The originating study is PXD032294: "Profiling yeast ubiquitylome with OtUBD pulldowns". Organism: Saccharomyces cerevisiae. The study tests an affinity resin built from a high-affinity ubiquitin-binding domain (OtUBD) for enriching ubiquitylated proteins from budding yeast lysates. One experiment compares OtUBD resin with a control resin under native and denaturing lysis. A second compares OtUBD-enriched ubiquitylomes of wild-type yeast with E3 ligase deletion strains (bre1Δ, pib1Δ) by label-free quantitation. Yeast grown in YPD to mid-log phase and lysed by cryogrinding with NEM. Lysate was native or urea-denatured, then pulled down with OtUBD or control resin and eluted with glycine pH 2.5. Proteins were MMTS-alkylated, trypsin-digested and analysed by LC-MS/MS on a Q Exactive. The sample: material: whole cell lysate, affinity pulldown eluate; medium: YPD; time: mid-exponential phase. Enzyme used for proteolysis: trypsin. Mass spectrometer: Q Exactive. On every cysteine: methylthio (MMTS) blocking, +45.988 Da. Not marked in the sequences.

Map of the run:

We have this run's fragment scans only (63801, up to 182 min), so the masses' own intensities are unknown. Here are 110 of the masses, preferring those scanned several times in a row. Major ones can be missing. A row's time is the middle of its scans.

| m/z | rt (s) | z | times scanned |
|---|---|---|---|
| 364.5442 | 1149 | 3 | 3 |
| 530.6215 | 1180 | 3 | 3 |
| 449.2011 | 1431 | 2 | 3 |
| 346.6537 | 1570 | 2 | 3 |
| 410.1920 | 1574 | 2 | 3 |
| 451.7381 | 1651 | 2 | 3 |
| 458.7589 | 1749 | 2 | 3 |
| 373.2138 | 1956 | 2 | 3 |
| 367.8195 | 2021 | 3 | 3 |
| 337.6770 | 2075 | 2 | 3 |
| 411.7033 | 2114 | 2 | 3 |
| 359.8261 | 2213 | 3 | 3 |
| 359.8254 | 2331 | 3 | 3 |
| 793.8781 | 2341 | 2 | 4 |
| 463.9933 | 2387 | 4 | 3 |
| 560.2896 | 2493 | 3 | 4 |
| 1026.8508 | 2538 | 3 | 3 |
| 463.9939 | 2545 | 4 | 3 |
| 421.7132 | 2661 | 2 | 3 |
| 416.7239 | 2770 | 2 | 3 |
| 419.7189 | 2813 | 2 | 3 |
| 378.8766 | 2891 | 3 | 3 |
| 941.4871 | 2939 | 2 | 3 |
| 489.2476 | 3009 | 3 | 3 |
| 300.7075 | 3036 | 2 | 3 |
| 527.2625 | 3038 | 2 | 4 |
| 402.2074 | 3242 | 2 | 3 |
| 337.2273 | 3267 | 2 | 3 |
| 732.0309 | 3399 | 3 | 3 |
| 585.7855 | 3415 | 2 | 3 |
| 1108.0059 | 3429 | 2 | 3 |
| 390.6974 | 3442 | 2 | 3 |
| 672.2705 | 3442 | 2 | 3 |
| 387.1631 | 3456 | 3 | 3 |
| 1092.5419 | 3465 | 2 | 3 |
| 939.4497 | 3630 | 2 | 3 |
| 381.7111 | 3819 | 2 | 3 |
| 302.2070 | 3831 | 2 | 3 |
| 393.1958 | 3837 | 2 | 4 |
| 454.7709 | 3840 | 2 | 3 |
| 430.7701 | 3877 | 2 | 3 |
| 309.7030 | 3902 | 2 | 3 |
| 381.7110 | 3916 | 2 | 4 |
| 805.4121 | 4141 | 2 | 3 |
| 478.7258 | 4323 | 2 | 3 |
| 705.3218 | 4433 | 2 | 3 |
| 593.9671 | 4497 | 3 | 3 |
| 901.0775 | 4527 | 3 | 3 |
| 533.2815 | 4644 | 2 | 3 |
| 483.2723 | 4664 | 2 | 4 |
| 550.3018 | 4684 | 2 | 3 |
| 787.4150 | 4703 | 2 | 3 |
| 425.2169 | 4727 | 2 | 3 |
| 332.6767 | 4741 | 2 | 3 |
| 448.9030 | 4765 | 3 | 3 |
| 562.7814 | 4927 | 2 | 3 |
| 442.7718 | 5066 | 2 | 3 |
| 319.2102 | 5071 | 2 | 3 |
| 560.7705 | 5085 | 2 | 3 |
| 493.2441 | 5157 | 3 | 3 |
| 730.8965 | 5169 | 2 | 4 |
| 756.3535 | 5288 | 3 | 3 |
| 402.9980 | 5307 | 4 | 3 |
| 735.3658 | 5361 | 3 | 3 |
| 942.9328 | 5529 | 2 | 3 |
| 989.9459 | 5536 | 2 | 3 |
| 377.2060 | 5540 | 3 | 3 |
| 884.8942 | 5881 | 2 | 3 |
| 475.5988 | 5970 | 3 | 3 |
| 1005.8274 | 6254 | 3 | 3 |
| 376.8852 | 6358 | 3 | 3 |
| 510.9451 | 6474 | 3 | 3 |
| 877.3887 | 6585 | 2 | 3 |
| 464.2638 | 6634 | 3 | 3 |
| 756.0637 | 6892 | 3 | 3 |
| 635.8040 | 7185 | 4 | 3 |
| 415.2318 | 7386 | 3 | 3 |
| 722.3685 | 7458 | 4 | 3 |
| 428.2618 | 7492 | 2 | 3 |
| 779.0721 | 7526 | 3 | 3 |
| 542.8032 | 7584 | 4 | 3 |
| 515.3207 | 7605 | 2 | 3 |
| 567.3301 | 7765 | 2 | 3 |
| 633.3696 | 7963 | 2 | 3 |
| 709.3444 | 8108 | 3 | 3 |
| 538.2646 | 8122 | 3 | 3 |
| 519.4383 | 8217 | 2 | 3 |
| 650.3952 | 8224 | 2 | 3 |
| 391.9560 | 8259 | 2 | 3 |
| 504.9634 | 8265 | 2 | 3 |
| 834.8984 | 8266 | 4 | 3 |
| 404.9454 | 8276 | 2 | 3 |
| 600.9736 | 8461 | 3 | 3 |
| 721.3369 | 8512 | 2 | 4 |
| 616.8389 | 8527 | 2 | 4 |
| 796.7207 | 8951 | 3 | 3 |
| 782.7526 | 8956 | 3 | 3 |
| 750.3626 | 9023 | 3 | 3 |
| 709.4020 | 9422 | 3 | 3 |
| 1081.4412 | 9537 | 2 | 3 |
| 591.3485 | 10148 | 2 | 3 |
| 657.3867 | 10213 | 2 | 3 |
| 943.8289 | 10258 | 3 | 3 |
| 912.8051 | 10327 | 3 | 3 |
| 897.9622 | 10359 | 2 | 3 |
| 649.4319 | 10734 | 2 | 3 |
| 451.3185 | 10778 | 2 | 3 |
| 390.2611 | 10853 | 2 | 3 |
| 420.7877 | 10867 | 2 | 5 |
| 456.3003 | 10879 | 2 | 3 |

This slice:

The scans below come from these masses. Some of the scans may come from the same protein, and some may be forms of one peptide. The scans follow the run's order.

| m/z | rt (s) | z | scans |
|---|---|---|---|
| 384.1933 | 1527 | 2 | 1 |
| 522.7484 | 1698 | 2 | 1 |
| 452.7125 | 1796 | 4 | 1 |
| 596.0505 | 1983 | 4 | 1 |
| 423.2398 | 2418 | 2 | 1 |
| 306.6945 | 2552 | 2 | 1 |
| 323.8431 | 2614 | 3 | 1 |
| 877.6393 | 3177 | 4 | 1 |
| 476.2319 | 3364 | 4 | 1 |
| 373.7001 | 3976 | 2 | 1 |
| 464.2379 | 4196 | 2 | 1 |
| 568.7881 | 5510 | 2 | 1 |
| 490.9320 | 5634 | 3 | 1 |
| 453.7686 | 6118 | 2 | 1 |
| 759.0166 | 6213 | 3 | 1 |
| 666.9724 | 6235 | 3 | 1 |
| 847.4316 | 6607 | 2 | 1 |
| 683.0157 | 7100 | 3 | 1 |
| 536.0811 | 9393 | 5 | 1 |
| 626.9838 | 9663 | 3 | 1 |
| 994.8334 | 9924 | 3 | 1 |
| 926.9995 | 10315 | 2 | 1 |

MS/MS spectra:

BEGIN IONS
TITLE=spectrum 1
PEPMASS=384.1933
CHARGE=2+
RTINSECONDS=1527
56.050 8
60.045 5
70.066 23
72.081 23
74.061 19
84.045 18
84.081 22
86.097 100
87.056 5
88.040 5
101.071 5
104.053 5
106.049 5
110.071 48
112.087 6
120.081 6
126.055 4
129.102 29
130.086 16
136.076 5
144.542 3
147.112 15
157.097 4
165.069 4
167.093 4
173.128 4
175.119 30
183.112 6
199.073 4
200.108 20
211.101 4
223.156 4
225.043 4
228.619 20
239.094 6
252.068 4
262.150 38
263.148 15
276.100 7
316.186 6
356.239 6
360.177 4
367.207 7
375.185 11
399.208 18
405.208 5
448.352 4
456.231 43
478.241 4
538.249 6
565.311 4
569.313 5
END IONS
Matches: {"[Gln->pyro-Glu]-QSLGHSR": "99%"}
Interpreted peaks: 175.119: y1+ +R | 262.150: y2+ +S | 399.208: y3+ +H | 456.231: y4+ +G | 228.619: y4++ | 569.313: y5+ +L | 199.073: b2+ +[Gln->pyro-Glu]-QS | 84.045: a1+ | 375.185: parent-H2O++ | 60.045: immonium S | 86.097: immonium L/I | 101.071: immonium Q | 110.071: immonium H | 112.087: immonium R-NH3

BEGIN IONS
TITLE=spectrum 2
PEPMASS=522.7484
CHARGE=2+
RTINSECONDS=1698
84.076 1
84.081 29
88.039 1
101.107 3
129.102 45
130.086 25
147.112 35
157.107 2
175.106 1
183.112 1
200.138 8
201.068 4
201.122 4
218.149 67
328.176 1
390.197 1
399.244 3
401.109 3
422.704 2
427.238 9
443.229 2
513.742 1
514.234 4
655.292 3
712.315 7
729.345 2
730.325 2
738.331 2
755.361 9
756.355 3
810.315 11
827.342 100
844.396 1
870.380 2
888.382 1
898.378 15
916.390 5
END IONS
Matches: unknown

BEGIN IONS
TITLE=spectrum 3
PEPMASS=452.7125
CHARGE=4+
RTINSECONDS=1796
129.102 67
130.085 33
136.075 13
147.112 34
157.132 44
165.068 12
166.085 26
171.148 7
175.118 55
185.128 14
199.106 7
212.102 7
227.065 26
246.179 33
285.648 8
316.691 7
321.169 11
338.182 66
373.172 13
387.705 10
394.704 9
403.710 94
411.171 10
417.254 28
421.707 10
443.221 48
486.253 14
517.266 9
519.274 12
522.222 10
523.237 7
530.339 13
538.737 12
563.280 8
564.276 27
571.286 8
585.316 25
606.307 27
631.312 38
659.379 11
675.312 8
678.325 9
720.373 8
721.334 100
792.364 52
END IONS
Matches: {"DKEIVM[Oxidation]PEEHHGNEK": "90%"}
Interpreted peaks: 147.112: y1+ +K | 721.334: y6+ | 538.737: y9++ +PEE | 373.172: b3+ +DKE | 486.253: b4+ +I | 585.316: b5+ +V | 129.102: y1-H2O+ | 130.085: y1-NH3+

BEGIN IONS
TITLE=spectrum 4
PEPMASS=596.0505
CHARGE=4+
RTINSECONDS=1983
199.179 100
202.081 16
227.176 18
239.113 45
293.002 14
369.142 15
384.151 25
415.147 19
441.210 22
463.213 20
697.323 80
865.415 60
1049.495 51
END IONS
Matches: {"IITTHTPHSSKEPSPAPHSNDK": "60%"}
Interpreted peaks: 463.213: y4+ | 697.323: y6+ +PH | 865.415: y8+ +PA | 1049.495: y10+ +PS | 227.176: b2+ +II | 199.179: a2+ | 202.081: int(SN) | 239.113: int(TH) | 441.210: int(TTHT)

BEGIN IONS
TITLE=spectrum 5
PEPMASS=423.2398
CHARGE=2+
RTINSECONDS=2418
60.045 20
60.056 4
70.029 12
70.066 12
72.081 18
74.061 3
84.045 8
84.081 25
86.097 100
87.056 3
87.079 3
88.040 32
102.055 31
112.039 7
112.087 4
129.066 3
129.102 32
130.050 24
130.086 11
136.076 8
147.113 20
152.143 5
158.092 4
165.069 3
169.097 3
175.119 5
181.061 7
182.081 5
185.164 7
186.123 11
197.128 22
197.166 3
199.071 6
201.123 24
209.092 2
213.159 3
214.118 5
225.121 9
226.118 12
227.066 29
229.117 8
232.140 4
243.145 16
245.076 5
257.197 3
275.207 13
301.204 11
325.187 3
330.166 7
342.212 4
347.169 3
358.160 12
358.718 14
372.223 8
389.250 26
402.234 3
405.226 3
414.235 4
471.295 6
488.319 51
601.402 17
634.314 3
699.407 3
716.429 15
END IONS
Matches: {"[Acetyl]-SDLVNKK": "99%"}
Interpreted peaks: 147.113: y1+ +K | 275.207: y2+ +K | 389.250: y3+ +N | 488.319: y4+ +V | 601.402: y5+ +L | 301.204: y5++ | 716.429: y6+ +D | 358.718: y6++ | 130.050: b1+ +[Acetyl]-S | 245.076: b2+ +D | 358.160: b3+ +L | 129.102: y1-H2O+ | 130.086: y1-NH3+ | 257.197: y2-H2O+ | 372.223: y3-NH3+ | 471.295: y4-NH3+ | 699.407: y6-NH3+ | 227.066: b2-H2O+ | 102.055: a1+ | 330.166: a3+ | 414.235: parent-H2O++ | 185.164: int(LV-CO) | 186.123: int(VN-CO) | 201.123: int(DL-CO) | 213.159: int(LV) | 214.118: int(VN) | 229.117: int(DL) | 243.145: int(NK) | 342.212: int(VNK) | 60.045: immonium S | 72.081: immonium V | 84.081: immonium K-NH3 | 86.097: immonium L/I | 87.056: immonium N | 88.040: immonium D

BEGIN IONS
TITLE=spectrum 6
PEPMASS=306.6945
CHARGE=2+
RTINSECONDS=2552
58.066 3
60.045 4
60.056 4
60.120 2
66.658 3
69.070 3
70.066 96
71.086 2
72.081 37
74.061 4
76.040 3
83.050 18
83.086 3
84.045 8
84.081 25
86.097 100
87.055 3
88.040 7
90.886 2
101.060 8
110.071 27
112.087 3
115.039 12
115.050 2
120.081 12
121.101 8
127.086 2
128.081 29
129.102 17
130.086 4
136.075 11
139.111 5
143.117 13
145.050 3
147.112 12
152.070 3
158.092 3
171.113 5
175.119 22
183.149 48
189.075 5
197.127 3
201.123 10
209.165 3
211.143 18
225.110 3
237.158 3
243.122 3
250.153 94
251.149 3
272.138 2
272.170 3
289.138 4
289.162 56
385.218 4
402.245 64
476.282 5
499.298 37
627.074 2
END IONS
Matches: no peptide assigned

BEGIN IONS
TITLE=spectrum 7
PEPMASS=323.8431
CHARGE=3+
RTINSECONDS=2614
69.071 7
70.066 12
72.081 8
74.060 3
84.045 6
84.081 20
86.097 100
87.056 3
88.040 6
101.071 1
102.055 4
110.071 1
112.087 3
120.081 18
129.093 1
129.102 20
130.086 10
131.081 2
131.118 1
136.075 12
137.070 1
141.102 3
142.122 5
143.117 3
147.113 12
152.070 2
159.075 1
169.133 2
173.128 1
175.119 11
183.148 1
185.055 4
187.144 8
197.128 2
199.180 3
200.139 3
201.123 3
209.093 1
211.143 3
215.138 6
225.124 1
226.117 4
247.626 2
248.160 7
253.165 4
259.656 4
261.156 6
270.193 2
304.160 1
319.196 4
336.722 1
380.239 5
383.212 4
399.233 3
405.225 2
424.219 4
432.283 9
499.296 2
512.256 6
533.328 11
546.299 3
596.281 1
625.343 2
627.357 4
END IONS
Matches: {"IREFYNK": "98%"}
Interpreted peaks: 147.113: y1+ +K | 74.060: y1++ | 261.156: y2+ +N | 131.081: y2++ | 424.219: y3+ +Y | 270.193: b2+ +IR | 399.233: b3+ +E | 546.299: b4+ +F | 129.102: y1-H2O+ | 130.086: y1-NH3+ | 253.165: b2-NH3+ | 596.281: int(REFY) | 84.045: immonium E-H2O | 84.081: immonium K-NH3 | 86.097: immonium L/I | 87.056: immonium N | 102.055: immonium E | 112.087: immonium R-NH3 | 120.081: immonium F | 136.075: immonium Y

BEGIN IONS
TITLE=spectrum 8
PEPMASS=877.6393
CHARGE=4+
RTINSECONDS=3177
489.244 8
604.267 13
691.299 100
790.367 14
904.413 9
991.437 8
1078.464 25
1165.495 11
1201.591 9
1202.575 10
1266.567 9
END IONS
Matches: {"KNEEKENTDLPADNEQNAAETSSSNVSGNEER with an M+1 precursor": "65%", "KNEEKENTDLPADNEQN[Deamidated]AAETSSSNVSGNEER": "5%", "KNEEKENTDLPADN[Deamidated]EQNAAETSSSNVSGNEER": "5%", "KN[Deamidated]EEKENTDLPADNEQNAAETSSSNVSGNEER": "5%"}
A deamidated peptide is hard to tell from a heavier isotope of the unmodified one.
Interpreted peaks for the leading candidate: 604.267: y5+ | 691.299: y6+ +S | 790.367: y7+ +V | 904.413: y8+ +N | 991.437: y9+ +S | 1078.464: y10+ +S | 1165.495: y11+ +S | 1266.567: y12+ +T | 1201.591: b10+

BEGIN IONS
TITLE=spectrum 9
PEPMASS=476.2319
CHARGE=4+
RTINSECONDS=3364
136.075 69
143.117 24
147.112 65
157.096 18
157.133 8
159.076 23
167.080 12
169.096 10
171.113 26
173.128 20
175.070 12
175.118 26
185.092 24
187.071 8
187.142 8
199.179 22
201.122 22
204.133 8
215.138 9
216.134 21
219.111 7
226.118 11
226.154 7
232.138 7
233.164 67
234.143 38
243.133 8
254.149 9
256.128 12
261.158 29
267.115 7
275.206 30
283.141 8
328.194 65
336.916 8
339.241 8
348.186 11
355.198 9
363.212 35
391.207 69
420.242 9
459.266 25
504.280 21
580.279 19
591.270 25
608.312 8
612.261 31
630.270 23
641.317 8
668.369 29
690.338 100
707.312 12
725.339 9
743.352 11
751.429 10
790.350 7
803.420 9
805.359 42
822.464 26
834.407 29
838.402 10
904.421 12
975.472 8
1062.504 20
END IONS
Matches: {"DSDKPSLPSAVDGENDKK": "99%"}
Interpreted peaks: 147.112: y1+ +K | 275.206: y2+ +K | 504.280: y4+ +ND | 690.338: y6+ +GE | 805.359: y7+ +D | 904.421: y8+ +V | 975.472: y9+ +A | 1062.504: y10+ +S | 580.279: y11++ +P | 630.270: b6+ | 743.352: b7+ +L | 612.261: b6-H2O+ | 725.339: b7-H2O+ | 175.070: a2+ | 256.128: int(PSA) | 355.198: int(PSAV)

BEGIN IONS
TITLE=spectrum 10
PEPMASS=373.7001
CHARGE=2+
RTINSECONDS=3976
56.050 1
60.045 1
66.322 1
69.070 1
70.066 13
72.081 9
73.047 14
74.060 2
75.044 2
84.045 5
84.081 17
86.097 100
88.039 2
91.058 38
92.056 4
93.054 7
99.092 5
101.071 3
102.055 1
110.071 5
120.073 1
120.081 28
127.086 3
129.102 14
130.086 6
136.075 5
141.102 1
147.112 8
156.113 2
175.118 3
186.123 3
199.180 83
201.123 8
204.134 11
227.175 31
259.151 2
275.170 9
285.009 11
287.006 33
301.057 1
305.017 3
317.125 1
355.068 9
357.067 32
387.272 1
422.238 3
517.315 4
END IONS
Matches: not identified

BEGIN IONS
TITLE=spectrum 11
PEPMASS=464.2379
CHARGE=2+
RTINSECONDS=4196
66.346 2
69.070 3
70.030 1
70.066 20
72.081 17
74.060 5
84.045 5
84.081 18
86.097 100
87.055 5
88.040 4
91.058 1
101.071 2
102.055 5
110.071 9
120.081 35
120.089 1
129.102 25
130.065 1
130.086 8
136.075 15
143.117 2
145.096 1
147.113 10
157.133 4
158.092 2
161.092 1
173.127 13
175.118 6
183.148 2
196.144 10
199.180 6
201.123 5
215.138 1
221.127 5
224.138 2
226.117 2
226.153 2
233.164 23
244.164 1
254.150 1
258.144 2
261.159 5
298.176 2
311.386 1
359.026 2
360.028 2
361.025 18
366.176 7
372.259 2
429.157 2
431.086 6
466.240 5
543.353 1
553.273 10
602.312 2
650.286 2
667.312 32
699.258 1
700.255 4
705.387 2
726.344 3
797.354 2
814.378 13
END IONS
Matches: {"IFNSGFSR": "99%"}
Interpreted peaks: 175.118: y1+ +R | 466.240: y4+ +GFS | 553.273: y5+ +S | 667.312: y6+ +N | 814.378: y7+ +F | 261.159: b2+ +IF | 158.092: y1-NH3+ | 650.286: y6-NH3+ | 797.354: y7-NH3+ | 233.164: a2+ | 86.097: immonium L/I | 87.055: immonium N | 120.081: immonium F

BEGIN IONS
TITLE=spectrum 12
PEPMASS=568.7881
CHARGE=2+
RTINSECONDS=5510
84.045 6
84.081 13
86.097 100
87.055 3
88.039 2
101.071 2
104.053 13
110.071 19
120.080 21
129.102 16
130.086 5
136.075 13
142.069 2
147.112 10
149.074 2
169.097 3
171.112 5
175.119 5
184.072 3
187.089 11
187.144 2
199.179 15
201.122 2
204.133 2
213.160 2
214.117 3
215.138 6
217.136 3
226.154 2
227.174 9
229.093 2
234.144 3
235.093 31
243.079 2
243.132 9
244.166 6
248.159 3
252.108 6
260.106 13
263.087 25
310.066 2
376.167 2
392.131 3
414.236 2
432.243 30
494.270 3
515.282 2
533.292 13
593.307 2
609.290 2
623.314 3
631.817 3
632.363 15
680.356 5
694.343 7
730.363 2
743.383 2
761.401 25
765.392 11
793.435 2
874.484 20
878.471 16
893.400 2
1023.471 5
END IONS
Matches: {"LCIEVTPTSK": "99%"}
Interpreted peaks: 147.112: y1+ +K | 234.144: y2+ +S | 432.243: y4+ +PT | 533.292: y5+ +T | 632.363: y6+ +V | 761.401: y7+ +E | 874.484: y8+ +I | 1023.471: y9+ +C | 263.087: b2+ +LC | 376.167: b3+ +I | 129.102: y1-H2O+ | 130.086: y1-NH3+ | 414.236: y4-H2O+ | 515.282: y5-H2O+ | 743.383: y7-H2O+ | 235.093: a2+ | 201.122: int(VT) | 215.138: int(IE-CO) | 243.132: int(IE) | 392.131: int(CIE) | 84.045: immonium E-H2O | 84.081: immonium K-NH3 | 86.097: immonium L/I

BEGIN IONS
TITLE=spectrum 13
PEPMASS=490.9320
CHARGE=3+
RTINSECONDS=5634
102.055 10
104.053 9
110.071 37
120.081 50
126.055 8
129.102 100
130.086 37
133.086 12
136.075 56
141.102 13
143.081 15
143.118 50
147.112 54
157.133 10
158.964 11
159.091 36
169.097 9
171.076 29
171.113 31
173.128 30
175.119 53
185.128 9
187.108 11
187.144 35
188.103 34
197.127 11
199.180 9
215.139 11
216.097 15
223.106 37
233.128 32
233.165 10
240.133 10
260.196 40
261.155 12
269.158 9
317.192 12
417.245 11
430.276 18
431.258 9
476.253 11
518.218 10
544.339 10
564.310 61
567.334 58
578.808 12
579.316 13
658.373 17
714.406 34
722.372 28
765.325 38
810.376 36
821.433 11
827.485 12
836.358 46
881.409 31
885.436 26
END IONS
Matches: {"NTVSNGALFHIAAR": "99%"}
Interpreted peaks: 175.119: y1+ +R | 317.192: y3+ +AA | 430.276: y4+ +I | 567.334: y5+ +H | 714.406: y6+ +F | 827.485: y7+ +L | 578.808: y11++ | 216.097: b2+ +NT | 188.103: a2+ | 110.071: immonium H | 120.081: immonium F

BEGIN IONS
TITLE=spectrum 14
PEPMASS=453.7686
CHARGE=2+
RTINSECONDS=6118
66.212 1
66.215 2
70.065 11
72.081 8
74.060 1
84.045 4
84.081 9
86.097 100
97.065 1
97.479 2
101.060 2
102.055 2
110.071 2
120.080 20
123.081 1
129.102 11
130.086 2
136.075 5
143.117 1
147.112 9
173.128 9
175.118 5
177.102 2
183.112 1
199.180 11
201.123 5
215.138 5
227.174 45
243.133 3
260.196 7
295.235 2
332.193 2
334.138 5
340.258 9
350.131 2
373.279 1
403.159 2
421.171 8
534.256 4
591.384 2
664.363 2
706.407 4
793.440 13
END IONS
Matches: {"LSDFAIIK": "99%"}
Interpreted peaks: 147.112: y1+ +K | 260.196: y2+ +I | 373.279: y3+ +I | 591.384: y5+ +FA | 706.407: y6+ +D | 793.440: y7+ +S | 201.123: b2+ +LS | 534.256: b5+ +DFA | 129.102: y1-H2O+ | 130.086: y1-NH3+ | 183.112: b2-H2O+ | 173.128: a2+ | 199.180: int(II-CO) | 227.174: int(II) | 332.193: int(FAI) | 334.138: int(DFA) | 350.131: int(SDF) | 421.171: int(SDFA) | 84.081: immonium K-NH3 | 86.097: immonium L/I | 120.080: immonium F

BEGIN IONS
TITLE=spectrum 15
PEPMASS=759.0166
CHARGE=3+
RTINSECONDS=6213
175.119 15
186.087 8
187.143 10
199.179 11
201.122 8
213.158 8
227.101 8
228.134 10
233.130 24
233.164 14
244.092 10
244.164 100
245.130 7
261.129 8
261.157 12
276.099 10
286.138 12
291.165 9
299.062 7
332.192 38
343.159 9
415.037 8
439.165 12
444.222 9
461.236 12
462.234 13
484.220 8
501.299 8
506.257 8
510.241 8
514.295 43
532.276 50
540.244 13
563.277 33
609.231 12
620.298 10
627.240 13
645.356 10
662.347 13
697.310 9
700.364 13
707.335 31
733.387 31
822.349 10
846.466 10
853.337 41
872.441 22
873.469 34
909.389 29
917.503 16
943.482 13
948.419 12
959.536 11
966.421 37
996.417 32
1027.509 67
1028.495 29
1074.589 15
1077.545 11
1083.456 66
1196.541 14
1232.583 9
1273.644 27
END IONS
Matches: {"M[Oxidation]QYSTPEILLSSSDSGSNAGSK": "99%"}
Interpreted peaks: 291.165: y3+ +GSK | 563.277: y6+ +SNA | 620.298: y7+ +G | 707.335: y8+ +S | 822.349: y9+ +D | 909.389: y10+ +S | 996.417: y11+ +S | 1083.456: y12+ +S | 1196.541: y13+ +L | 276.099: b2+ +M[Oxidation]Q | 439.165: b3+ +Y | 627.240: b5+ +ST | 853.337: b7+ +PE | 966.421: b8+ +I | 609.231: b5-H2O+ | 948.419: b8-H2O+ | 286.138: int(STP)

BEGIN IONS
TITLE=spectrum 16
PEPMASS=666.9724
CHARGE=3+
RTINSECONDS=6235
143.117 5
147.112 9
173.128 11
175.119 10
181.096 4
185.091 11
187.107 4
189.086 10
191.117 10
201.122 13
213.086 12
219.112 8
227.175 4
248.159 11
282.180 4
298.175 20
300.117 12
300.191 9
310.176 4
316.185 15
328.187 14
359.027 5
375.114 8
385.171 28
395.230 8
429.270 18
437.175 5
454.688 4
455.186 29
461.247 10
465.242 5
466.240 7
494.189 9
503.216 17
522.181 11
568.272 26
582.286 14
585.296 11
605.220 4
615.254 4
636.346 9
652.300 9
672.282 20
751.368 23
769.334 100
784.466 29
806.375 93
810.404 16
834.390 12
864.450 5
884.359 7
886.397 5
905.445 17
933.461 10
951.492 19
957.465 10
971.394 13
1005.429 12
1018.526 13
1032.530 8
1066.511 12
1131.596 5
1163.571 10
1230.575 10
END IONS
Matches: {"DTTHIK[GG]FASDPGCAFTK": "90%"}
Interpreted peaks: 147.112: y1+ +K | 248.159: y2+ +T | 395.230: y3+ +F | 615.254: y5+ +CA | 672.282: y6+ +G | 769.334: y7+ +P | 385.171: y7++ | 884.359: y8+ +D | 971.394: y9+ +S | 455.186: b4+ | 568.272: b5+ +I | 810.404: b6+ +K[GG] | 957.465: b7+ +F | 1230.575: b10+ +ASD | 300.117: b3-H2O+ | 437.175: b4-H2O+ | 189.086: a2+ | 375.114: int(PGCA) | 461.247: int(K[GG]FA) | 522.181: int(PGCAF)

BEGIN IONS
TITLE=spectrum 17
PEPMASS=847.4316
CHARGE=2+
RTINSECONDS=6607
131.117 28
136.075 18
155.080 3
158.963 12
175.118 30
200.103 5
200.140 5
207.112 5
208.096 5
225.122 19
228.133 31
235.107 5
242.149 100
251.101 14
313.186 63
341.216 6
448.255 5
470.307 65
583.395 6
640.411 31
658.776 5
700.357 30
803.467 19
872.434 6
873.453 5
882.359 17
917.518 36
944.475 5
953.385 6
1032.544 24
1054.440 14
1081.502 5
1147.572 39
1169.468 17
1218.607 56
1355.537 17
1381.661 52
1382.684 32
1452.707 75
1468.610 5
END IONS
Matches: {"IQAYADDNYGLPVVR": "99%"}
Interpreted peaks: 175.118: y1+ +R | 470.307: y4+ +PVV | 583.395: y5+ +L | 640.411: y6+ +G | 803.467: y7+ +Y | 917.518: y8+ +N | 1032.544: y9+ +D | 1147.572: y10+ +D | 1218.607: y11+ +A | 1381.661: y12+ +Y | 1452.707: y13+ +A | 242.149: b2+ +IQ | 313.186: b3+ +A | 1054.440: b9+ | 225.122: b2-NH3+ | 200.103: int(QA) | 207.112: int(AY-CO) | 235.107: int(AY) | 136.075: immonium Y

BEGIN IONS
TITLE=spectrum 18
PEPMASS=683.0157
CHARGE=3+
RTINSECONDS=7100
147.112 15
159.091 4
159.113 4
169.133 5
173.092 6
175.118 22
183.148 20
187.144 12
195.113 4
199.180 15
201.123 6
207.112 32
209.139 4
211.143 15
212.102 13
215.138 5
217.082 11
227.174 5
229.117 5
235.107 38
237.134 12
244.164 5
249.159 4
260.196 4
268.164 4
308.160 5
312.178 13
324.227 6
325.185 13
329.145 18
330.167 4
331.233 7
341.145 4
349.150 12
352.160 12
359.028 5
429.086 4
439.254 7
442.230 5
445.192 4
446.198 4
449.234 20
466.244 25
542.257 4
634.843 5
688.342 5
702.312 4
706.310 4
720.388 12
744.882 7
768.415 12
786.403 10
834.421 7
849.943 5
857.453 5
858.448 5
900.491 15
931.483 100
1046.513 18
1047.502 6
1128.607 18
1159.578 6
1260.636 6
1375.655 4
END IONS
Matches: {"YANPLLDTLDPNGTIHHR": "99%"}
Interpreted peaks: 175.118: y1+ +R | 312.178: y2+ +H | 449.234: y3+ +H | 720.388: y6+ +GTI | 834.421: y7+ +N | 931.483: y8+ +P | 466.244: y8++ | 1046.513: y9+ +D | 1159.578: y10+ +L | 1260.636: y11+ +T | 1375.655: y12+ +D | 688.342: y12++ | 744.882: y13++ +L | 849.943: y15++ +PL | 235.107: b2+ +YA | 349.150: b3+ +N | 446.198: b4+ +P | 542.257: b5-NH3+ | 207.112: a2+ | 183.148: int(PL-CO) | 187.144: int(TL-CO) | 199.180: int(LL-CO) | 201.123: int(LD-CO) | 211.143: int(PL) | 212.102: int(NP) | 215.138: int(TL) | 217.082: int(DT) | 227.174: int(LL) | 229.117: int(LD) | 324.227: int(PLL) | 325.185: int(NPL) | 330.167: int(LDT) | 439.254: int(PLLD) | 445.192: int(DTLD)

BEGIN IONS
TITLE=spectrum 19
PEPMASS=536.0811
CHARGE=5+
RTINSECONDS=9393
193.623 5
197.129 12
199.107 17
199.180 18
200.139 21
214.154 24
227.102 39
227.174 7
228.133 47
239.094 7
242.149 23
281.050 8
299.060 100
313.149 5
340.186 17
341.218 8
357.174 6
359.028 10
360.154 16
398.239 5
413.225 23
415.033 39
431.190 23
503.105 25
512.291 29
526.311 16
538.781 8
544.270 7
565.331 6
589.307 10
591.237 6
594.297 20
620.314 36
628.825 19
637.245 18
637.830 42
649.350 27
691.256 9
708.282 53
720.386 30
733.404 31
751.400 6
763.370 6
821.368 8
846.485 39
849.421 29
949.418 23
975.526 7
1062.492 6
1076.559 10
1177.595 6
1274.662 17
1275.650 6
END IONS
Matches: {"KCPFDAIQIINLPTNLEAHVTHR": "99%"}
Interpreted peaks: 413.225: y3+ +THR | 512.291: y4+ +V | 649.350: y5+ +H | 720.386: y6+ +A | 849.421: y7+ +E | 1076.559: y9+ +NL | 538.781: y9++ | 1177.595: y10+ +T | 589.307: y10++ | 1274.662: y11+ +P | 637.830: y11++ | 751.400: y13++ +NL | 637.245: b5+ | 708.282: b6+ +A | 821.368: b7+ +I | 949.418: b8+ +Q | 1062.492: b9+ +I | 628.825: y11-H2O++ | 691.256: b6-NH3+ | 313.149: int(PTN) | 341.218: int(IIN) | 357.174: int(NLE) | 360.154: int(PFD) | 431.190: int(PFDA)

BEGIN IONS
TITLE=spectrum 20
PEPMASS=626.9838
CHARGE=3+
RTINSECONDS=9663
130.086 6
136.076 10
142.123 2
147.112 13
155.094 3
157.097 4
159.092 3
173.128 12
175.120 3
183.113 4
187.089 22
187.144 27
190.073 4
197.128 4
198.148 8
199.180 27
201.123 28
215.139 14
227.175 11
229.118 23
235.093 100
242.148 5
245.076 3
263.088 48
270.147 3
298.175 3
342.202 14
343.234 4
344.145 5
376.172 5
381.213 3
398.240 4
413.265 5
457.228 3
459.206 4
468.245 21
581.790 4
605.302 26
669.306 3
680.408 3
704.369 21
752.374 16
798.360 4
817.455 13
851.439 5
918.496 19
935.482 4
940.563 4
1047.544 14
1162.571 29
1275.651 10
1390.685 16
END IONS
Matches: {"CLILDLDETLVHSSFK": "99%"}
Interpreted peaks: 147.112: y1+ +K | 381.213: y3+ +SF | 468.245: y4+ +S | 605.302: y5+ +H | 704.369: y6+ +V | 817.455: y7+ +L | 918.496: y8+ +T | 1047.544: y9+ +E | 1162.571: y10+ +D | 581.790: y10++ | 1275.651: y11+ +L | 1390.685: y12+ +D | 263.088: b2+ +CL | 376.172: b3+ +I | 130.086: y1-NH3+ | 245.076: b2-H2O+ | 235.093: a2+ | 187.144: int(TL-CO) | 197.128: int(TL-H2O) | 199.180: int(LI-CO) | 201.123: int(LD-CO) | 215.139: int(TL) | 227.175: int(LI) | 229.118: int(LD) | 342.202: int(ILD) | 344.145: int(DLD) | 457.228: int(LDLD) | 459.206: int(LDET)

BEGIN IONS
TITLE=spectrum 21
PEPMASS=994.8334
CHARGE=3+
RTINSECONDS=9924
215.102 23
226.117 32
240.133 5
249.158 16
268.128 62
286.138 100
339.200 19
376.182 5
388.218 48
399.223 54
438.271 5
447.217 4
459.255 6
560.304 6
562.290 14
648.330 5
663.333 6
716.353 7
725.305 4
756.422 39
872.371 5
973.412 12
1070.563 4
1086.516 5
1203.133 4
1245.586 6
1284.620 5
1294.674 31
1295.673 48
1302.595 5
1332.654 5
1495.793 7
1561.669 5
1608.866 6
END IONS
Matches: {"LYPQ[Deamidated]IVPFHVLLEETDLTFYDANDK with an M+1 precursor": "60%", "LYPQIVPFHVLLEETDLTFYDANDK with an M+2 precursor": "30%"}
A deamidated peptide is hard to tell from a heavier isotope of the unmodified one.
Interpreted peaks for the leading candidate: 376.182: y3+ +NDK | 447.217: y4+ +A | 725.305: y6+ +YD | 872.371: y7+ +F | 973.412: y8+ +T | 1086.516: y9+ +L | 1302.595: y11+ +TD | 249.158: a2+

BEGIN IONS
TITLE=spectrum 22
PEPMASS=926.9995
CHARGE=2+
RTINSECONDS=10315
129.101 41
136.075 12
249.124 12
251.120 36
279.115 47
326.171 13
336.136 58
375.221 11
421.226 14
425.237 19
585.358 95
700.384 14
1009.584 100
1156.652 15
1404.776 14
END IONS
Matches: {"MFGITFFPLVDPIDLK": "99%"}
Interpreted peaks: 375.221: y3+ +DLK | 585.358: y5+ +PI | 700.384: y6+ +D | 1009.584: y9+ +PLV | 1156.652: y10+ +F | 1404.776: y12+ +TF | 279.115: b2+ +MF | 336.136: b3+ +G | 129.101: y1-H2O+ | 251.120: a2+ | 249.124: int(TF) | 326.171: int(DPI) | 425.237: int(PLVD)

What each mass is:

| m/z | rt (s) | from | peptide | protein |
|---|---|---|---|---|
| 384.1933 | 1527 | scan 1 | [Gln->pyro-Glu]-QSLGHSR | HRNR of Homo sapiens, a contaminant |
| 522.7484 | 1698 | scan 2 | unlabelled | - |
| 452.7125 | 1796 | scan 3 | DKEIVM[Oxidation]PEEHHGNEK | GEA2 |
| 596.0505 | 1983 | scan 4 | IITTHTPHSSKEPSPAPHSNDK (uncertain) | MAM3, if the peptide is right |
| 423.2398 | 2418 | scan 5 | [Acetyl]-SDLVNKK | AHP1 |
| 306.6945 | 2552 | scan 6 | unlabelled | - |
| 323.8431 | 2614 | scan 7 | IREFYNK | ANP1 |
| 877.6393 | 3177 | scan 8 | KNEEKENTDLPADNEQNAAETSSSNVSGNEER with an M+1 precursor (uncertain) | SSY5, if the peptide is right |
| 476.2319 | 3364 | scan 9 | DSDKPSLPSAVDGENDKK | NUP2 |
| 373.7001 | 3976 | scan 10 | unlabelled | - |
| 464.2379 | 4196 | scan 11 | IFNSGFSR | MAM3 |
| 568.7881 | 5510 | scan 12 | LCIEVTPTSK | RLI1 |
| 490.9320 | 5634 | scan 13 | NTVSNGALFHIAAR | DCW1 |
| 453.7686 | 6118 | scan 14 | LSDFAIIK | SSY5 |
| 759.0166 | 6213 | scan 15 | M[Oxidation]QYSTPEILLSSSDSGSNAGSK | PSR2 |
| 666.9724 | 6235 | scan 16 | DTTHIK[GG]FASDPGCAFTK | AHP1 |
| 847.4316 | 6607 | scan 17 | IQAYADDNYGLPVVR | GEA2 |
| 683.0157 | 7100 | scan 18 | YANPLLDTLDPNGTIHHR | PSR2 |
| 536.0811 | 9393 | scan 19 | KCPFDAIQIINLPTNLEAHVTHR | RLI1 |
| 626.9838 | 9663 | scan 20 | CLILDLDETLVHSSFK | PSR2 (or a close relative) |
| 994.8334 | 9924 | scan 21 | LYPQ[Deamidated]IVPFHVLLEETDLTFYDANDK with an M+1 precursor (uncertain) | SFB3 |
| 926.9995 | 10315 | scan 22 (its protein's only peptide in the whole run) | MFGITFFPLVDPIDLK | MCM21 (rests on one peptide) |

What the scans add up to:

- Scans 3 and 17: 2 peptides of ARF guanine-nucleotide exchange factor 2 (GEA2, P39993). These scans cover residues 319-333 and 753-767 of its 1459 residues.
- Scans 5 and 16: 2 peptides of Peroxiredoxin AHP1 (AHP1, P38013). These scans cover residues 2-8 and 108-124 of its 176 residues.
- Scans 12 and 19: 2 peptides of Translation initiation factor RLI1 (RLI1, Q03195). These scans cover residues 37-46 and 64-86 of its 608 residues.
- Scans 15, 18 and 20: 3 peptides of Probable phosphatase PSR2 (PSR2, Q07949). These scans cover residues 57-78, 229-244 and 295-312 of its 397 residues. 1 of the peptides could also come from a close relative.